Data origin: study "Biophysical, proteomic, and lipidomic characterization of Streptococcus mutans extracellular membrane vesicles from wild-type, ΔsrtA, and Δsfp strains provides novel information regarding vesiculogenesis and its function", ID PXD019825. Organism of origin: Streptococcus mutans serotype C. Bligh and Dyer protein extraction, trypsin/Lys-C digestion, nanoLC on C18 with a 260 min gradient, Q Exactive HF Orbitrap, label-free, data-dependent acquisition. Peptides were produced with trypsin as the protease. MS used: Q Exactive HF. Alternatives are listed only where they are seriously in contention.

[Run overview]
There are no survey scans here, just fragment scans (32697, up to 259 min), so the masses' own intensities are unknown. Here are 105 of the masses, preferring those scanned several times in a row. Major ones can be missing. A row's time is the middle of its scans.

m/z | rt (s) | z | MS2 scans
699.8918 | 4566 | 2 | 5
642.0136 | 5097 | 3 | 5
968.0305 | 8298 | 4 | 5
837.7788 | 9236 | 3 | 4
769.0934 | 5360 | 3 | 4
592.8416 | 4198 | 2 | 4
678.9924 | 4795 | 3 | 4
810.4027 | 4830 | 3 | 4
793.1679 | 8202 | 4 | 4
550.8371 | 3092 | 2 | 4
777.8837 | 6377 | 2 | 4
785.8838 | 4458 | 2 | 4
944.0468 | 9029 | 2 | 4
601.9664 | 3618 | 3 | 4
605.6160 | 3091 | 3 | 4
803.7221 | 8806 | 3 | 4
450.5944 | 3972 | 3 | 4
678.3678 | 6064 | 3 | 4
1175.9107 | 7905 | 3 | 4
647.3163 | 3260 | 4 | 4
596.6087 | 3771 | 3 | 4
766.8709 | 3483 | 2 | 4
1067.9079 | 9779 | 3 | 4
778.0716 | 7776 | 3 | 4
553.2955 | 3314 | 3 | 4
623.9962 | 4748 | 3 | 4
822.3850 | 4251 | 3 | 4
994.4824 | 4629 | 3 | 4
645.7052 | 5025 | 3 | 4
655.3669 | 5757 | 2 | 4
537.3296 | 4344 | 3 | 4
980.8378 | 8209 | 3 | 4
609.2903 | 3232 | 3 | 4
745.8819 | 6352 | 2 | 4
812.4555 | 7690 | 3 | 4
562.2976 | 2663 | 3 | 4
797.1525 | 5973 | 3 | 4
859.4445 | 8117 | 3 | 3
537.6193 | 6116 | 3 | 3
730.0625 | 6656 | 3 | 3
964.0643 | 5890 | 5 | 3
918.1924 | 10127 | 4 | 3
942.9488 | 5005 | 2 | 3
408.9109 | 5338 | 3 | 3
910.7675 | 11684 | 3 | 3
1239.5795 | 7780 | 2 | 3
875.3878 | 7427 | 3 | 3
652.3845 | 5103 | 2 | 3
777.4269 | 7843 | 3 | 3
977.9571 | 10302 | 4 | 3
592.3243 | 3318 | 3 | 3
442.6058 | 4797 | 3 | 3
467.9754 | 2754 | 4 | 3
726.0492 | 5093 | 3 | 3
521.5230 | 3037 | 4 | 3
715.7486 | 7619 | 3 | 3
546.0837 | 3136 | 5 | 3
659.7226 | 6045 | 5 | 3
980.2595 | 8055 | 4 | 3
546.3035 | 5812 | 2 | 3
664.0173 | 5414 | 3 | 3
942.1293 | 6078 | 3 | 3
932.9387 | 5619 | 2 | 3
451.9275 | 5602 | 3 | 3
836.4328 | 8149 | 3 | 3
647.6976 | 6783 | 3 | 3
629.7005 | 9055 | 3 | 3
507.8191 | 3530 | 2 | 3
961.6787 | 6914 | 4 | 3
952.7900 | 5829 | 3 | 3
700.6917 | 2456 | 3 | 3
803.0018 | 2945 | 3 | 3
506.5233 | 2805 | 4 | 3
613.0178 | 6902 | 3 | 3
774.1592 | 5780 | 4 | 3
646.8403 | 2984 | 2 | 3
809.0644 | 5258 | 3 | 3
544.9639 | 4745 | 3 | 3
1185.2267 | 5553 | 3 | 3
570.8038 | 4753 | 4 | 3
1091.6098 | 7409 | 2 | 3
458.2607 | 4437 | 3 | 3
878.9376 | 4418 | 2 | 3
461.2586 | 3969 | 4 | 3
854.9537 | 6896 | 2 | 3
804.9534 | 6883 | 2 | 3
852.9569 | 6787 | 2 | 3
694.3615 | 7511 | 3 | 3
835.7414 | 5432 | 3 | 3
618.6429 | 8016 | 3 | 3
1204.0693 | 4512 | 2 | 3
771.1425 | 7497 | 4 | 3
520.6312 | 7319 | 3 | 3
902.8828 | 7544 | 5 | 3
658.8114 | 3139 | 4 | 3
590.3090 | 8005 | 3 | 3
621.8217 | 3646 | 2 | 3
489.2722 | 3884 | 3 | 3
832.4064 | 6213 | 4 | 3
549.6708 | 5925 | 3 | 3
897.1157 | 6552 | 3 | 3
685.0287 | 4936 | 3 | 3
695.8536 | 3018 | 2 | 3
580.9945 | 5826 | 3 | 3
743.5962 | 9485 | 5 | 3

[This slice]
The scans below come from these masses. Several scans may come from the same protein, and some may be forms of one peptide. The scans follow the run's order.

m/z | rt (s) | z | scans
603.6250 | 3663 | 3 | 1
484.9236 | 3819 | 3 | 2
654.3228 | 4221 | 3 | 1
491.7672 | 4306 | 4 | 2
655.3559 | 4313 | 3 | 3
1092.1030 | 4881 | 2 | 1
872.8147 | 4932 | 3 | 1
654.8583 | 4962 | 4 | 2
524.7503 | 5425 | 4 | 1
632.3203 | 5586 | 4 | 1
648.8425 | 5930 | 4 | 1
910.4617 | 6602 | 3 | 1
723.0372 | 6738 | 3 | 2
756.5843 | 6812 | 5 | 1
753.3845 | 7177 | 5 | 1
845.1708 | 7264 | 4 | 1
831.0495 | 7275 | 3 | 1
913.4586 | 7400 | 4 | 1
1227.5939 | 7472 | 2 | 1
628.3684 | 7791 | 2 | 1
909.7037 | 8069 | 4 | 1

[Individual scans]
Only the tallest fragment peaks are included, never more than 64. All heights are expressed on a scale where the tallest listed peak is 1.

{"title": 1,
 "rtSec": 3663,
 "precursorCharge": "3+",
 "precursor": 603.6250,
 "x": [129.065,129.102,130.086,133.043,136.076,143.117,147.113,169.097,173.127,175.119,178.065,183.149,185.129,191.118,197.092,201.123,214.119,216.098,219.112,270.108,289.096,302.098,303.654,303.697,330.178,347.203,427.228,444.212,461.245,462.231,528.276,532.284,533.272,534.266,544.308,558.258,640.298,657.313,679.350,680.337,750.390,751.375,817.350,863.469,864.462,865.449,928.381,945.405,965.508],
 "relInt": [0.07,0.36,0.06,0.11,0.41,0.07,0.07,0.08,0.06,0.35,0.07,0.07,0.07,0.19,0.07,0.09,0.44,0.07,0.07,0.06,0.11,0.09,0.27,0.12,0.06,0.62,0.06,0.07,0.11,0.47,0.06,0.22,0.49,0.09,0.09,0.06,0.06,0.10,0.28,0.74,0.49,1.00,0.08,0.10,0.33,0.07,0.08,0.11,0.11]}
Shortlist:
* VNVNTEC[+57.0215]QIAFAN[+0.9840]ATR [secure]
Ion assignments:
imm. C(cam) 133.043
y1 175.119
internal IA 185.129
internal AF-CO 191.118
b2-NH3 197.092
b2 214.119
internal NT 216.098
internal AF 219.112
internal C[+57.0215]Q 289.096
y3-NH3 330.178
y3 347.203
b4 427.228
y4-H2O 444.212
y4 462.231
b5 528.276
y5 533.272
b6-NH3 640.298
b6 657.313
y6 680.337
y7 751.375
b7 817.350
y8 864.462
b8-NH3 928.381
b8 945.405

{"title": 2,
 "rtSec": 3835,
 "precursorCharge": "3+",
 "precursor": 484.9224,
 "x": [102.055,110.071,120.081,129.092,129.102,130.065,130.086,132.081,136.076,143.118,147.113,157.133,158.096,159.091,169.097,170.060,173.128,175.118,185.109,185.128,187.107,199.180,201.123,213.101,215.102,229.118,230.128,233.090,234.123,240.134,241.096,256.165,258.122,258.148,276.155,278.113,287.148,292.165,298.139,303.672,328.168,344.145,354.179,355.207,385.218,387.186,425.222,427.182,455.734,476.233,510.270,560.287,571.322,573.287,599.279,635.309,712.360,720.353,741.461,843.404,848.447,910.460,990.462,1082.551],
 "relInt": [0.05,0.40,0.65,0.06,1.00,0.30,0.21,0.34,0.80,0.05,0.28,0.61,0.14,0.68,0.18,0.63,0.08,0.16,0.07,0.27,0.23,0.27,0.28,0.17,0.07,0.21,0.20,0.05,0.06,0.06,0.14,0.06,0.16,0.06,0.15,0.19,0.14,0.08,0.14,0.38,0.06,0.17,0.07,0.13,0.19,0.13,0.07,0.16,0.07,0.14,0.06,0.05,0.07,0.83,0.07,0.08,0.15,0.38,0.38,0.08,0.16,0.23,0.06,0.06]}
Shortlist:
* WAIAYKFPAEEK [secure]
Ion assignments:
imm. E 102.055
imm. F 120.081
y1-H2O 129.102
y1-NH3 130.086
imm. Y 136.076
y1 147.113
imm. W 159.091
a2 230.128
internal AIA 256.165
b2 258.122
y2-H2O 258.148
y2 276.155
y5^2+ 287.148
internal PAE 298.139
y3-H2O 387.186
internal PAEE 427.182
y4 476.233
internal AYKF 510.270
y5 573.287
y6 720.353
y7 848.447
y9 1082.551

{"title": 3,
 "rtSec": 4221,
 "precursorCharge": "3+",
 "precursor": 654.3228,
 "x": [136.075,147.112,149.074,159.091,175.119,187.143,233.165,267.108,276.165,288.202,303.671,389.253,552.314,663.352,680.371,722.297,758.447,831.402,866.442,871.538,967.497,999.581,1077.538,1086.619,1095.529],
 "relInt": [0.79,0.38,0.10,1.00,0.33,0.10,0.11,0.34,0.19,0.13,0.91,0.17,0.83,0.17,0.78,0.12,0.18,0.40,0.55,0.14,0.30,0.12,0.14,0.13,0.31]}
Shortlist:
* KLTETEEYTWQYITR [probable]
Ion assignments:
imm. Y 136.075
imm. W 159.091
y1 175.119
y2 276.165
y3 389.253
y4 552.314
y5-NH3 663.352
y5 680.371
b7 831.402
y6 866.442
y7 967.497
b9 1095.529

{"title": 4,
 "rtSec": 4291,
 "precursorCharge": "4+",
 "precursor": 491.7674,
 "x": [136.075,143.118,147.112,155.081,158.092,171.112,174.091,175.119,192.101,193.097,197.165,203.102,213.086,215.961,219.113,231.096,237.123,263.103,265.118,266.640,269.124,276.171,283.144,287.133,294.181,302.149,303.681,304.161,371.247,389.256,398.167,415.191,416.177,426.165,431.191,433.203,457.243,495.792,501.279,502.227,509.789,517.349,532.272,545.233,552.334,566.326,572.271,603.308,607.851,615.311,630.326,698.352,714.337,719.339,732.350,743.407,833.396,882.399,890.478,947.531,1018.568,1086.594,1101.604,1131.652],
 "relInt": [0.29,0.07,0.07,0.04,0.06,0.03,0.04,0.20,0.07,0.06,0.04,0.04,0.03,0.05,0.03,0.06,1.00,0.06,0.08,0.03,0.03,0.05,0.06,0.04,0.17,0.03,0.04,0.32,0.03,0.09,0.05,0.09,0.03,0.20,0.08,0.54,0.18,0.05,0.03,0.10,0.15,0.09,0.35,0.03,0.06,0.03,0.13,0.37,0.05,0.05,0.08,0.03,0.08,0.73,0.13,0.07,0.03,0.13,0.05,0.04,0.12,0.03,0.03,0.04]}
Shortlist:
* KFLKPGFEAITEAVEER [secure]
Ion assignments:
y1-NH3 158.092
y1 175.119
y4^2+ 266.640
b2 276.171
y2-NH3 287.133
internal PGF 302.149
y2 304.161
b3-H2O 371.247
b3 389.256
y3-H2O 415.191
y3-NH3 416.177
internal PGFE 431.191
y3 433.203
b9-NH3^2+ 501.279
internal PGFEA 502.227
b9^2+ 509.789
b4 517.349
y4 532.272
b10^2+ 566.326
y5 603.308
b11-H2O^2+ 607.851
internal PGFEAI 615.311
y6-H2O 714.337
y6 732.350
y7 833.396
b8 947.531
b9 1018.568
b10 1131.652

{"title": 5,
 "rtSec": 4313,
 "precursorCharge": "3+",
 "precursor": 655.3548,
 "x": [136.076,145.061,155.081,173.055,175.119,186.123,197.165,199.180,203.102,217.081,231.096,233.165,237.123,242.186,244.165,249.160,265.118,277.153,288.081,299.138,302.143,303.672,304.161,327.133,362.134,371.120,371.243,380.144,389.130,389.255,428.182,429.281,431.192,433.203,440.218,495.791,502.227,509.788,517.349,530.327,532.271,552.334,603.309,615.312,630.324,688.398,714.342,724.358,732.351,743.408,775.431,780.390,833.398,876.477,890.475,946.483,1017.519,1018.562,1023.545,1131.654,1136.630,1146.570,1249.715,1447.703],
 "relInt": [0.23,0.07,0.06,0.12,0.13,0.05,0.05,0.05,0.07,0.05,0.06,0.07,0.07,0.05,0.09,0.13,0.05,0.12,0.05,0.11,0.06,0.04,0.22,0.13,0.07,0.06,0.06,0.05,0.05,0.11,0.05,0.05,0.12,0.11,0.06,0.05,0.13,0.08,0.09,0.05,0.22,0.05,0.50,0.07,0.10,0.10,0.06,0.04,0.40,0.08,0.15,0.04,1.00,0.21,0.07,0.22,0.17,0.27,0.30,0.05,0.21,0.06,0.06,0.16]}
The same neutral mass as scan 4, in a different charge state and at about the same time. Recurring here: that scan's b10, y1, y2, y3, y4, y5, y6 and y7.
Shortlist:
* KFLKPGFEAITEAVEER [secure]
Ion assignments:
internal PG 155.081
y1 175.119
b3-H2O^2+ 186.123
internal TE-CO 203.102
internal TE 231.096
internal LK 242.186
y2 304.161
b3-H2O 371.243
b3 389.255
internal PGFE 431.192
y3 433.203
internal PGFEA 502.227
b9^2+ 509.788
b4 517.349
y4 532.271
y5 603.309
internal PGFEAI 615.312
y6-H2O 714.342
y13^2+ 724.358
y6 732.351
y7 833.398
y8 946.483
y9 1017.519
b9 1018.562
b10 1131.654
y10 1146.570
y13 1447.703

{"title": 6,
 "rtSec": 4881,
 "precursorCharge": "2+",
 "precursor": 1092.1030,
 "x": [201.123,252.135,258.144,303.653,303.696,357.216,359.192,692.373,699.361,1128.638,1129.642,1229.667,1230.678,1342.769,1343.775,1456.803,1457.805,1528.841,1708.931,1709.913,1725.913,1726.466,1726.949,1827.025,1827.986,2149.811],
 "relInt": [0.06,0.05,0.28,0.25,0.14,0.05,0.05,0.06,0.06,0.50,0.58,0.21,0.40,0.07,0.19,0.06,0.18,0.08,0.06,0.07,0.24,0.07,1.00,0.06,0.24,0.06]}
Shortlist:
* TGVVTPTANLTPVQLAGTTVSR [probable]
Ion assignments:
b3 258.144
b4 357.216
internal GTTV 359.192
y11 1128.638
y11 isotope 1129.642
y12 1229.667
y13 1342.769
y14 1456.803
y17-NH3 1708.931
y18 1827.025

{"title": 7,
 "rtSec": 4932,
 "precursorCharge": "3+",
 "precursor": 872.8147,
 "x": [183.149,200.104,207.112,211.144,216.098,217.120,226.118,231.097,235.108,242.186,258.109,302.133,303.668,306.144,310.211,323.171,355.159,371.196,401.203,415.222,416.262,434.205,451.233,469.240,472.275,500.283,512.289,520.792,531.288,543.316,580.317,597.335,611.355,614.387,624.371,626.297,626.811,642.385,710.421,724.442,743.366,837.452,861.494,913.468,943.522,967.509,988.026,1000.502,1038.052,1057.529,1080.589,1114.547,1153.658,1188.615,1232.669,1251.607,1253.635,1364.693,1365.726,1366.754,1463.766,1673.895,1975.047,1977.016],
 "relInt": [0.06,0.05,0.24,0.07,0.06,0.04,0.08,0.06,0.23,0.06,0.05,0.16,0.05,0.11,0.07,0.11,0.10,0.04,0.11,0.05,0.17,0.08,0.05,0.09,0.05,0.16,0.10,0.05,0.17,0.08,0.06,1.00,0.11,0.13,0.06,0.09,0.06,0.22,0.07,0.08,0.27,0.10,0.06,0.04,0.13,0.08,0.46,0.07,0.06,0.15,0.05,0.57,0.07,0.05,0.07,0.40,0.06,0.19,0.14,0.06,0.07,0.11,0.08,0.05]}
Shortlist:
* KLTEAVPGFPIVLHGGSGIPDDQIR [probable]
Ion assignments:
internal PI-CO 183.149
internal PI 211.144
internal TE 231.097
b2 242.186
internal TEA 302.133
internal PIV 310.211
internal TEAV 401.203
internal LTEA 415.222
y3 416.262
b4 472.275
internal PGFPI 512.289
b10^2+ 520.792
y4 531.288
b5 543.316
internal PGFPIV 611.355
a6 614.387
b6-H2O 624.371
b6 642.385
y6 743.366
y16^2+ 837.452
y8 913.468
b9 943.522
y19^2+ 988.026
y9 1000.502
y10 1057.529
y11 1114.547
b11 1153.658
y12 1251.607
y13 1364.693
y14 1463.766
y16 1673.895
y19 1975.047
Probably mixed in: SFAQPQESTTLESQLEQLPPQQK [z=3] - b2 235.108, b3 306.144, b4 434.205, y4 500.283, y5 597.335, y6 710.421

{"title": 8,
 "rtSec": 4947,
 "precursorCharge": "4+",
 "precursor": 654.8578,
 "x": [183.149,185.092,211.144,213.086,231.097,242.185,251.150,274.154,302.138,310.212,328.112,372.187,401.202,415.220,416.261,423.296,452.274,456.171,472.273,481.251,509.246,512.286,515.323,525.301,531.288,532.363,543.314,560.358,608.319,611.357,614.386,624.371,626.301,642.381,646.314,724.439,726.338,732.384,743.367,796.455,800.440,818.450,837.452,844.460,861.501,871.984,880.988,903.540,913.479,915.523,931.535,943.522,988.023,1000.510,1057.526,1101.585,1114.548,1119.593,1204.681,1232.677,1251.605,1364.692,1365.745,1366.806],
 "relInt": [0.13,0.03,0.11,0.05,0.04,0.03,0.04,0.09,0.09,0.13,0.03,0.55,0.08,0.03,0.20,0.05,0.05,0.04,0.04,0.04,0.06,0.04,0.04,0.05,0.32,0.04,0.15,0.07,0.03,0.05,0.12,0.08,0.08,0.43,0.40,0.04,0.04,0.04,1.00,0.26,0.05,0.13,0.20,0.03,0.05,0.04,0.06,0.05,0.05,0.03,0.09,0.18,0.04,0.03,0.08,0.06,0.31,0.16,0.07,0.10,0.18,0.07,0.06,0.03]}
The same neutral mass as scan 7, in a different charge state and at about the same time. Shared peaks include scan 7's y8, y9, y10, y11, y12, y13, y16^2+ and y19^2+.
Shortlist:
* KLTEAVPGFPIVLHGGSGIPDDQIR [secure]
Ion assignments:
internal PI-CO 183.149
internal PD-CO 185.092
internal PI 211.144
internal PD 213.086
internal TE 231.097
b2 242.185
internal LH 251.150
internal PIV 310.212
internal PDD 328.112
y6^2+ 372.187
internal TEAV 401.202
internal LTEA 415.220
y3 416.261
internal PIVL 423.296
internal PDDQ 456.171
b4 472.273
internal PGFPI 512.286
b5-H2O 525.301
y4 531.288
b5 543.314
internal PIVLH 560.358
internal PGFPIV 611.357
a6 614.386
b6-H2O 624.371
y12^2+ 626.301
b6 642.381
y5 646.314
y6-NH3 726.338
y14^2+ 732.384
y6 743.367
b8 796.455
b16-NH3^2+ 800.440
y16^2+ 837.452
b18-H2O^2+ 871.984
b18^2+ 880.988
y8 913.479
a9 915.523
b9 943.522
y19^2+ 988.023
y9 1000.510
y10 1057.526
y11 1114.548
y12 1251.605
y13 1364.692

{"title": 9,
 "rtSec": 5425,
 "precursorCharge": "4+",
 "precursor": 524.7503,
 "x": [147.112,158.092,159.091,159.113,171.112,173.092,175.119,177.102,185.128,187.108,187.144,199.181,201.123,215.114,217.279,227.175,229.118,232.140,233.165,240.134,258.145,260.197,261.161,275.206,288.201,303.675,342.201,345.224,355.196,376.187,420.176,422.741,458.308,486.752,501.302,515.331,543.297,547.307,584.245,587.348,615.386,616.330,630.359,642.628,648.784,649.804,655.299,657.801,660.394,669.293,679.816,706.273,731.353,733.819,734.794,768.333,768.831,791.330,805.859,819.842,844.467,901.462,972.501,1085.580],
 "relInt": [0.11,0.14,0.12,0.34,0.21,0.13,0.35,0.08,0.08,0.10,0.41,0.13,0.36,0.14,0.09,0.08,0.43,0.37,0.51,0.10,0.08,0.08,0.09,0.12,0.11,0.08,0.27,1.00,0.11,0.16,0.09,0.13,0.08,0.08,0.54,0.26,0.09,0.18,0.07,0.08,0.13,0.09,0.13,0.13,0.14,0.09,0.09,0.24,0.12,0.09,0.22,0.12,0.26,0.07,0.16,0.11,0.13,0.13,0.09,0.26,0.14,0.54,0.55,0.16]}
Shortlist:
* GISVEAEVGTIGGEEDGIIGR plus a calcium ion in place of two protons (+37.947 Da), site not determined [uncertain]
Ion assignments:
y1-NH3 158.092
b2 171.112
y1 175.119
y2-NH3 215.114
y2 232.140
b3-H2O 240.134
b3 258.145
y3 345.224
y4 458.308
y5 515.331
y6 630.359

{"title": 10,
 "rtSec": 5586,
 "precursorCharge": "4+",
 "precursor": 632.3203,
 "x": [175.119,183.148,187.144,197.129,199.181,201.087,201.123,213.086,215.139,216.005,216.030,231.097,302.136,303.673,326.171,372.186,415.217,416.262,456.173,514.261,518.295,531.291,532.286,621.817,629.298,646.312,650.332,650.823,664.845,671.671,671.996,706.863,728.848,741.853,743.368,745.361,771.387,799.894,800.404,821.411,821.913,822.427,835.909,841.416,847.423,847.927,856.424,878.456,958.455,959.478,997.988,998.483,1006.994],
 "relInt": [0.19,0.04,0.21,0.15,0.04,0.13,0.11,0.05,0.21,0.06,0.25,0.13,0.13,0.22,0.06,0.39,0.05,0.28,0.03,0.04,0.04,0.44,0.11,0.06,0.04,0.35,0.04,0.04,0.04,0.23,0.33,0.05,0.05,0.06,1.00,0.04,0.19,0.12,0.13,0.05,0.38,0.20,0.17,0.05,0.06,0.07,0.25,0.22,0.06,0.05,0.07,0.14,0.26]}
Shortlist: none found

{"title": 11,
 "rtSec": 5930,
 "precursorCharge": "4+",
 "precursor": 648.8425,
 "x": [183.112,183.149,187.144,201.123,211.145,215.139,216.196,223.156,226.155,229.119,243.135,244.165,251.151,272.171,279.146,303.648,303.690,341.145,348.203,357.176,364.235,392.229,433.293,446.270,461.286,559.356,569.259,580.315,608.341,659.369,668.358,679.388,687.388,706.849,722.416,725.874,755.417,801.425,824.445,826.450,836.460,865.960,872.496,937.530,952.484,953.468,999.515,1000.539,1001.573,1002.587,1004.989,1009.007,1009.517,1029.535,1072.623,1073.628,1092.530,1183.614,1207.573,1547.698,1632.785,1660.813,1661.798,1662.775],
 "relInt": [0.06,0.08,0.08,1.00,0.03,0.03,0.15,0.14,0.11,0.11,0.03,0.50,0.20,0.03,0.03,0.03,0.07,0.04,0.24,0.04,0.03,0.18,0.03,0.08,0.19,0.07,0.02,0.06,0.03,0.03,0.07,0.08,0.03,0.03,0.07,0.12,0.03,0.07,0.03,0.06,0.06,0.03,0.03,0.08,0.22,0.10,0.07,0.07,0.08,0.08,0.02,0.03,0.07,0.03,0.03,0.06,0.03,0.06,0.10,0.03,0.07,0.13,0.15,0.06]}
Shortlist:
* DIPLHLPENIDLTVRGEC[+57.0215]YLPK [probable]
Ion assignments:
a2 201.123
y2-H2O 226.155
b2 229.119
y2 244.165
internal PEN 341.145
internal PLH 348.203
internal ENI 357.176
internal LHL 364.235
internal IPLH 461.286
internal PENID 569.259
y11^2+ 668.358
internal PLHLPE 687.388
y12^2+ 725.874
y21^3+ 826.450
y16^2+ 952.484
b9 1029.535

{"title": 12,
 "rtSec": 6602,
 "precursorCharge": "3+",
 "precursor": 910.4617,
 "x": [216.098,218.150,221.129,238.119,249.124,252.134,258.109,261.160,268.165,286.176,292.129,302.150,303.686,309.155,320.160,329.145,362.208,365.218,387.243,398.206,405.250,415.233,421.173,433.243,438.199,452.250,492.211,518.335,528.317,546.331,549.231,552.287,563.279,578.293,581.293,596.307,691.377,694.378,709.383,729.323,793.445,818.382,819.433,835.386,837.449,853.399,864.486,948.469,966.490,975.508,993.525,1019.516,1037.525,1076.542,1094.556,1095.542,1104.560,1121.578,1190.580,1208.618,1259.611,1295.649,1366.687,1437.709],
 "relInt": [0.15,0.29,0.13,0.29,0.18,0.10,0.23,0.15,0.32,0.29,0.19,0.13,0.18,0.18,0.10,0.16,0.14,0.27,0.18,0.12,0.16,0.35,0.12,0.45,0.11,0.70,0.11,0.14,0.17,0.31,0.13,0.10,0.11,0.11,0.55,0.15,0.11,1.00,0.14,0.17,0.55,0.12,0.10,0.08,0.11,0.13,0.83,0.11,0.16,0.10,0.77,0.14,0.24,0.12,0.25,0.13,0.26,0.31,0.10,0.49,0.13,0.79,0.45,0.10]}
Shortlist:
* LATFIYQEAGPTAASSQEAVLESFAK [secure]
Ion assignments:
internal SQ 216.098
y2 218.150
internal TF-CO 221.129
internal TF 249.124
internal QE 258.109
internal FI 261.160
b3-H2O 268.165
b3 286.176
internal YQ 292.129
internal ATF-H2O 302.150
internal ATF 320.160
internal QEA 329.145
internal TFI 362.208
y3 365.218
a4 405.250
b4-H2O 415.233
internal YQE 421.173
b4 433.243
y4 452.250
internal YQEA 492.211
a5 518.335
b5-H2O 528.317
b5 546.331
y10-H2O^2+ 552.287
y5-H2O 563.279
y5 581.293
b6-H2O 691.377
y6 694.378
b6 709.383
y7 793.445
b7-H2O 819.433
b7 837.449
y8 864.486
b8 966.490
y9-H2O 975.508
y9 993.525
b9-H2O 1019.516
b9 1037.525
b10-H2O 1076.542
b10 1094.556
y10-NH3 1104.560
y10 1121.578
y11 1208.618
y12 1295.649
y13 1366.687
y14 1437.709

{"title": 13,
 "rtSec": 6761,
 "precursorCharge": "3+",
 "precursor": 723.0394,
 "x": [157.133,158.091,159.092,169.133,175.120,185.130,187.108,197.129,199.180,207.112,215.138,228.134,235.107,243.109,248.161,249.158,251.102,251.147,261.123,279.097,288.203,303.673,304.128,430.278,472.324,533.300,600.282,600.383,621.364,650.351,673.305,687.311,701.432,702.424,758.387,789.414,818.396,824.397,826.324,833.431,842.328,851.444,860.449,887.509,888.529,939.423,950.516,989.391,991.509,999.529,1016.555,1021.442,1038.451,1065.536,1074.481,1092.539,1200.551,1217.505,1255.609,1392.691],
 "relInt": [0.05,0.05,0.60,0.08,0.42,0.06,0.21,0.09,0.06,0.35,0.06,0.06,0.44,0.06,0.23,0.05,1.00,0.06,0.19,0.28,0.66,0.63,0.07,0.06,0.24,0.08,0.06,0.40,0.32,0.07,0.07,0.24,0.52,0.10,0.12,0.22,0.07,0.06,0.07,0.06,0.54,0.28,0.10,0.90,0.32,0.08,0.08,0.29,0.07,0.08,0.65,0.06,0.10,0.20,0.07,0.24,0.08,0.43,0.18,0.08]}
Shortlist:
* YAVGGFNTNNLEWTQAILR [secure]
Ion assignments:
internal AI-CO 157.133
y1-NH3 158.091
imm. W 159.092
y1 175.120
internal AI 185.130
a2 207.112
internal NL 228.134
b2 235.107
y2 288.203
y4 472.324
y5 600.383
y6 701.432
y14-H2O^2+ 851.444
y14^2+ 860.449
y7 887.509
y8-NH3 999.529
y8 1016.555
b10-NH3 1021.442
b10 1038.451

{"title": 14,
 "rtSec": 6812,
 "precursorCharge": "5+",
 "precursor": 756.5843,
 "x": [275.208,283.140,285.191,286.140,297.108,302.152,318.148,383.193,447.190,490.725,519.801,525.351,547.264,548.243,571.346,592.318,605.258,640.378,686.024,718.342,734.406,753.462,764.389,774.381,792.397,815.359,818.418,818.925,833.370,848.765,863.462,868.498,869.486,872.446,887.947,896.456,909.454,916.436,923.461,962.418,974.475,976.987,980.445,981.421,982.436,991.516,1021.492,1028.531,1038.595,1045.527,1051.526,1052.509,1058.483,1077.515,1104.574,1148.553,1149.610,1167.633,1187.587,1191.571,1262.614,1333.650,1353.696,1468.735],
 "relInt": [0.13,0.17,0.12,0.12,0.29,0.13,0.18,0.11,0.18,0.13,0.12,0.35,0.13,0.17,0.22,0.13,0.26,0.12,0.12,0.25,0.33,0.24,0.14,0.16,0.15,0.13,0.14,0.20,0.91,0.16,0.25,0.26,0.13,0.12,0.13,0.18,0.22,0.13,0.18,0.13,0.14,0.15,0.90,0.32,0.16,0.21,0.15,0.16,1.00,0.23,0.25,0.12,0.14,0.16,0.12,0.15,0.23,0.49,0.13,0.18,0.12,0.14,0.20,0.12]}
Shortlist:
* AM[+15.9949]VETGIDFLAAGIGNIHGPYPANWEGLDLDHLKK [secure]
Ion assignments:
y2 275.208
internal PAN 283.140
internal GID 286.140
b3 318.148
b4-CH4SO 383.193
b4 447.190
y9^2+ 519.801
y4 525.351
b5 548.243
b6 605.258
y5 640.378
b7 718.342
y6 753.462
b8-H2O 815.359
y14^2+ 818.418
y14^2+ isotope 818.925
b8 833.370
y23^3+ 848.765
y7 868.498
y24^3+ 872.446
b9-CH4SO 916.436
b9-H2O 962.418
y17^2+ 976.987
b9 980.445
y9 1038.595
y18^2+ 1045.527
y10-H2O 1149.610
y10 1167.633
y21^2+ 1187.587

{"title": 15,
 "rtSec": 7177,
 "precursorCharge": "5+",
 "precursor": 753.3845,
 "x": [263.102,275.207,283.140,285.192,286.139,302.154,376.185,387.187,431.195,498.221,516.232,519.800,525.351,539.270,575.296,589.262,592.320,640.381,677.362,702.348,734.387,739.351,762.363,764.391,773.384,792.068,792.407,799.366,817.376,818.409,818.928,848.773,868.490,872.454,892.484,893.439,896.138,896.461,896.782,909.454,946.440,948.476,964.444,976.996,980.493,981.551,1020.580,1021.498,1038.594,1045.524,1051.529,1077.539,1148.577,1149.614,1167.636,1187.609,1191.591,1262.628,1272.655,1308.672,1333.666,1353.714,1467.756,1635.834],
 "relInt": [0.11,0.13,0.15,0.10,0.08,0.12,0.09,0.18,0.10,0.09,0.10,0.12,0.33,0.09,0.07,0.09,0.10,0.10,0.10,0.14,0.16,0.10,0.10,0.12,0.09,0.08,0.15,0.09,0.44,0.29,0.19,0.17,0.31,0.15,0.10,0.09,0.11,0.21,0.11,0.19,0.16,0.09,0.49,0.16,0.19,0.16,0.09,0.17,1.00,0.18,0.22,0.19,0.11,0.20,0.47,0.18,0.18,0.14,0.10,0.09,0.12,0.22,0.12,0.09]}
Against scan 14, the neutral mass is about 16.00 Da lighter. Shared peaks include scan 14's y9, y9^2+, y10, y17^2+, y18^2+, y21^2+, y23^3+ and y24^3+. Moved by the same mass: scan 14's b3 to 302.154, b4 to 431.195, b6 to 589.262, b7 to 702.348, b8 to 817.376.
Shortlist:
* AMVETGIDFLAAGIGNIHGPYPANWEGLDLDHLKK [secure]
Ion assignments:
internal DF 263.102
y2 275.207
internal PAN 283.140
internal GID 286.139
b3 302.154
internal IDF 376.185
internal VETG 387.187
b4 431.195
y9^2+ 519.800
y4 525.351
b6 589.262
y5 640.381
y11^2+ 677.362
b7 702.348
y12^2+ 734.387
y21^3+ 792.068
y21^3+ isotope 792.407
b8-H2O 799.366
b8 817.376
y23^3+ 848.773
y7 868.490
y24^3+ 872.454
y25^3+ 896.138
b9-H2O 946.440
y16^2+ 948.476
b9 964.444
y17^2+ 976.996
y9-H2O 1020.580
y9 1038.594
y18^2+ 1045.524
b10 1077.539
b11 1148.577
y10-H2O 1149.614
y10 1167.636
y21^2+ 1187.609
y23^2+ 1272.655
y11 1353.714
y12 1467.756
y14 1635.834

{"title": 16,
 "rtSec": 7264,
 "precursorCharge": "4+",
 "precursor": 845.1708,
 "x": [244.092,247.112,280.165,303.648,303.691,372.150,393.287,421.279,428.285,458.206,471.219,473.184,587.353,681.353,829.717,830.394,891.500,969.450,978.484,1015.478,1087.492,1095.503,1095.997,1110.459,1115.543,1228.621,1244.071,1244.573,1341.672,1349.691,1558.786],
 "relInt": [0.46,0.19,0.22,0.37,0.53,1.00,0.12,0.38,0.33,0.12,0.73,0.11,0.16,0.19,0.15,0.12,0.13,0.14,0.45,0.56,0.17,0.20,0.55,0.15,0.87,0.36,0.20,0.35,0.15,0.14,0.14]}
Shortlist:
* DQQVPLPIPTVC[+57.0215]PSC[+57.0215]QSELIHFEDEVALR [probable]
Ion assignments:
b2 244.092
b3 372.150
internal PLPI 421.279
internal PTVC[+57.0215] 458.206
b4 471.219
internal EDEV 473.184
y5 587.353
b6 681.353
y21^3+ 829.717
b8 891.500
y8 978.484
y17^2+ 1015.478
y18^2+ 1095.503
y9 1115.543
y10 1228.621
y21^2+ 1244.071
y21^2+ isotope 1244.573
y27-H2O^2+ 1558.786

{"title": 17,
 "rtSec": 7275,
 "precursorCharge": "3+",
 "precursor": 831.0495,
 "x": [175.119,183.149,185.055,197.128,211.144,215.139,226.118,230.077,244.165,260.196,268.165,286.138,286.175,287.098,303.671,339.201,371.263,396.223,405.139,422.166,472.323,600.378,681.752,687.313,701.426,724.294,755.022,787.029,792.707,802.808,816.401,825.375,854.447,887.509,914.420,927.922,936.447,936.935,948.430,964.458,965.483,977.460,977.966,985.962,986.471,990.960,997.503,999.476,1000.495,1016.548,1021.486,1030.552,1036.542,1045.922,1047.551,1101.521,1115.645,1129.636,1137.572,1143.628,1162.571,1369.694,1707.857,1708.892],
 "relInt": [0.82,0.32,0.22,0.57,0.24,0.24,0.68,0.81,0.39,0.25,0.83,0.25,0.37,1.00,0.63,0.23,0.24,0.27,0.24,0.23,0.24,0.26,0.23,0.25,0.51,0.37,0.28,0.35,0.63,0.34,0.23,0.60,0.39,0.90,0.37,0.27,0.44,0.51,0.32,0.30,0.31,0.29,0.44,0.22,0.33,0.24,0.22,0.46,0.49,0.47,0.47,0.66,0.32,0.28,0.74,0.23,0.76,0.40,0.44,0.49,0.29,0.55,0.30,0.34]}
Shortlist: not identified

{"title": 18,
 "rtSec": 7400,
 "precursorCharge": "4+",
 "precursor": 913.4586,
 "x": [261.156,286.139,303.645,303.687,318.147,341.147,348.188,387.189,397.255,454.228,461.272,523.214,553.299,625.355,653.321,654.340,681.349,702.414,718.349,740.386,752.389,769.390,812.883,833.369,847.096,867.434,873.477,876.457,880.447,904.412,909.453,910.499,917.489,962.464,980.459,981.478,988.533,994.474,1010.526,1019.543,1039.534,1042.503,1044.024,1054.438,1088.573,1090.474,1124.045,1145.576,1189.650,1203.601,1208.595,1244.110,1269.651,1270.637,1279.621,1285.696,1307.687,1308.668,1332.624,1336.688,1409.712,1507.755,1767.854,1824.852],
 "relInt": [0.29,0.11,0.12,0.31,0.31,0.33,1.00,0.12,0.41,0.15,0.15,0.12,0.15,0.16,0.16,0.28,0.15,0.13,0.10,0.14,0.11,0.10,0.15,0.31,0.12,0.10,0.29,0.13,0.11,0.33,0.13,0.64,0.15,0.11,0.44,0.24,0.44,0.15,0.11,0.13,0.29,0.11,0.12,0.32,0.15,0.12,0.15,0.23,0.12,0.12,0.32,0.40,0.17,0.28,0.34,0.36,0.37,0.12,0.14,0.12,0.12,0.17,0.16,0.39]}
Compared with scan 14, the neutral mass is about 128.08 Da lighter. Shared peaks include that scan's b3, b7 and b8. Moved by the same mass, divided by the ion's charge: scan 14's y9 to 910.499 (y8 here), y10 to 1039.534 (y9 here), y18^2+ to 981.478 (y17^2+ here).
Shortlist:
* AM[+15.9949]VETGIDFLAAGIGNIHGPYPANWEGLDLDHLK [probable]
Ion assignments:
internal GID 286.139
b3 318.147
y3 397.255
y5 625.355
b7-CH4SO 654.340
b7 718.349
y6 740.386
b8 833.369
y8 910.499
y17^2+ 981.478
y9 1039.534
y22^2+ 1208.595
y23^2+ 1244.110
y24-H2O^2+ 1270.637
y24^2+ 1279.621
y26^2+ 1409.712
y13 1507.755
y15 1767.854
y16 1824.852

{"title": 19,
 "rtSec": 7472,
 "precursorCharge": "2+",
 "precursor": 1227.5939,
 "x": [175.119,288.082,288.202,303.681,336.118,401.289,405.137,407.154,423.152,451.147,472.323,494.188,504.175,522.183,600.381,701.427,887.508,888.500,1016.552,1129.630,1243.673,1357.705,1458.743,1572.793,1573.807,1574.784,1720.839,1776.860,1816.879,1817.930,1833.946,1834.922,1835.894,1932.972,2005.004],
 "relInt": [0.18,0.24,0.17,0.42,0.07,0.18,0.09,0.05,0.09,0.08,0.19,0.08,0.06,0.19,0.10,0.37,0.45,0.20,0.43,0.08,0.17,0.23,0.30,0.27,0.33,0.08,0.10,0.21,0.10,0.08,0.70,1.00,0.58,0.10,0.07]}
Compared with scan 13, the neutral mass is about 287.08 Da heavier. Recurring here: scan 13's y1, y2, y4, y5, y6, y7 and y8. Moved by the same mass: that scan's b2 to 522.183 (b5 here).
Shortlist:
* DN[+0.9840]GYAVGGFNTNNLEWTQAILR [probable]
Ion assignments:
y1 175.119
b3 288.082
y2 288.202
internal N[+0.9840]GY 336.118
y3 401.289
internal N[+0.9840]GYA 407.154
a4 423.152
b4 451.147
y4 472.323
a5 494.188
b5-H2O 504.175
b5 522.183
y5 600.381
y6 701.427
y7 887.508
y8 1016.552
y9 1129.630
y10 1243.673
y11 1357.705
y12 1458.743
y13 1572.793
y13 isotope 1573.807
y16-NH3 1816.879
y16 1833.946
y17 1932.972

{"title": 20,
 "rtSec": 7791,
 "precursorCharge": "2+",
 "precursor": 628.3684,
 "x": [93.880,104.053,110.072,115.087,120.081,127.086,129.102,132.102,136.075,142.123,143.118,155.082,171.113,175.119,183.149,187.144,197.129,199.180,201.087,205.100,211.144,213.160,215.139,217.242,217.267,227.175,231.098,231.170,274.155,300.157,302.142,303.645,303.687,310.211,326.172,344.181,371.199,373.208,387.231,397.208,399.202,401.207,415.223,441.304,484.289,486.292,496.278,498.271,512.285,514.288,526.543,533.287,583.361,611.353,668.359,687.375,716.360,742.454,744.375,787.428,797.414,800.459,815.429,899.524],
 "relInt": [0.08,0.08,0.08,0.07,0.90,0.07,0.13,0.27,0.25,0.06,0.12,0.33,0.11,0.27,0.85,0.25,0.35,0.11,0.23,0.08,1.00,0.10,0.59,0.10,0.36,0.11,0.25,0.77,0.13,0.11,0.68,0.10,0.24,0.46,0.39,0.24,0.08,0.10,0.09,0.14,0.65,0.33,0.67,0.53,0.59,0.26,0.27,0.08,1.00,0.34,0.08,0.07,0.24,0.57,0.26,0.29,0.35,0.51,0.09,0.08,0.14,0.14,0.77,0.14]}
Shortlist:
* LTEAVPGFPIVL [secure]
Ion assignments:
imm. F 120.081
y1 132.102
a2 187.144
b2-H2O 197.129
y2-H2O 213.160
b2 215.139
y2 231.170
internal EAV 300.157
internal PIV 310.211
b3-H2O 326.172
b3 344.181
b4-H2O 397.208
internal PGFP 399.202
b4 415.223
y4 441.304
a5 486.292
b5-H2O 496.278
internal PGFPI 512.285
b5 514.288
internal PGFPIV 611.353
b7 668.359
y7 742.454
b8-H2O 797.414
b8 815.429

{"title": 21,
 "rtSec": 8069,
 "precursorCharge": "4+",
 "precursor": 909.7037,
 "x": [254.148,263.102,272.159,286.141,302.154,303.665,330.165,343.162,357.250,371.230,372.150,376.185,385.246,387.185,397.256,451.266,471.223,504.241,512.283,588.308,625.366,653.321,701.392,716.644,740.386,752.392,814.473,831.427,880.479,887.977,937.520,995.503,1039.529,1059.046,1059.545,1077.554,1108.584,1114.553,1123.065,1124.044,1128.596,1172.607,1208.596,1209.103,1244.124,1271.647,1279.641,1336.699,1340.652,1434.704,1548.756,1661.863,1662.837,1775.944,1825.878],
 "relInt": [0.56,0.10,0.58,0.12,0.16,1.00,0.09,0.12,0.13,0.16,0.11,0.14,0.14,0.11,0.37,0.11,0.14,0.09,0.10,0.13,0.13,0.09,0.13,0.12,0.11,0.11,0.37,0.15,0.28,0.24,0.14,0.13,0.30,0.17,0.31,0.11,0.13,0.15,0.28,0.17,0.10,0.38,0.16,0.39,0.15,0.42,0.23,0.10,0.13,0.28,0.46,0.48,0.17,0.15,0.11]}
Relative to scan 18, the neutral mass is about 15.02 Da lighter. The peaks in common include scan 18's y3, y5, y6 and y9.
Shortlist:
* AMVETGIDFLAAGIGNIHGPYPAN[+0.9840]WEGLDLDHLK [favoured]
Ion assignments:
internal TGI-H2O 254.148
internal TGI 272.159
internal GID 286.141
b3 302.154
internal VET 330.165
internal IDF 376.185
internal VETG 387.185
y3 397.256
y4 512.283
y5 625.366
y6 740.386
y9 1039.529
y20^2+ 1124.044
y10-NH3 1208.596
y22^2+ 1209.103
y11 1340.652
y16 1825.878

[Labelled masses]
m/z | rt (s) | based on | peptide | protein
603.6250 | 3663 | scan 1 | VNVNTEC[+57.0215]QIAFAN[+0.9840]ATR | fbaA
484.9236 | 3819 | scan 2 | WAIAYKFPAEEK | ligA
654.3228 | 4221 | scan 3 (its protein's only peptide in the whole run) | KLTETEEYTWQYITR | MurR/RpiR family transcriptional regulator (A0AAX1K1M9) (rests on one peptide)
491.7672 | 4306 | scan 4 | KFLKPGFEAITEAVEER | fbaA
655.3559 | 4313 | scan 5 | KFLKPGFEAITEAVEER | fbaA
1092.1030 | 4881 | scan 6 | TGVVTPTANLTPVQLAGTTVSR | ligA
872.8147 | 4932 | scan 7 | KLTEAVPGFPIVLHGGSGIPDDQIR | fbaA
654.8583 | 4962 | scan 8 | KLTEAVPGFPIVLHGGSGIPDDQIR | fbaA
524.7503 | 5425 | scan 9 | GISVEAEVGTIGGEEDGIIGR, carrying a calcium ion in place of two protons (+37.947 Da) at an undetermined site (only a guess) | fbaA, if the peptide is right
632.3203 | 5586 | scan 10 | unassigned | -
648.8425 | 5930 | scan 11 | DIPLHLPENIDLTVRGEC[+57.0215]YLPK | ligA
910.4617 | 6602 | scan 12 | LATFIYQEAGPTAASSQEAVLESFAK | ligA
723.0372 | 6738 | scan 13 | YAVGGFNTNNLEWTQAILR | fbaA
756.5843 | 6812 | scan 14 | AM[+15.9949]VETGIDFLAAGIGNIHGPYPANWEGLDLDHLKK | fbaA
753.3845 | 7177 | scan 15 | AMVETGIDFLAAGIGNIHGPYPANWEGLDLDHLKK | fbaA
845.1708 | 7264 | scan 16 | DQQVPLPIPTVC[+57.0215]PSC[+57.0215]QSELIHFEDEVALR | ligA
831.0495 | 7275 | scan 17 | unassigned | -
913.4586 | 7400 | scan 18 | AM[+15.9949]VETGIDFLAAGIGNIHGPYPANWEGLDLDHLK | fbaA
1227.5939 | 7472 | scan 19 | DN[+0.9840]GYAVGGFNTNNLEWTQAILR | fbaA
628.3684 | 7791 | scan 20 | LTEAVPGFPIVL | fbaA
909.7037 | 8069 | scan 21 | AMVETGIDFLAAGIGNIHGPYPAN[+0.9840]WEGLDLDHLK (uncertain) | fbaA, if the peptide is right

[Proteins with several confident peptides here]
- Scans 1, 4, 5, 7, 8, 13, 14, 15, 18, 19 and 20: 8 peptides of Fructose-bisphosphate aldolase (fbaA, Q8DWG0). These scans cover residues 15-36, 161-219, 229-244 and 267-283 of its 293 residues. Scans 9 and 21 may belong here too.
- Scans 2, 6, 11, 12 and 16: 5 peptides of DNA ligase (ligA, Q8DT49). These scans cover residues 148-169, 211-236, 297-308, 322-343 and 384-412 of its 652 residues.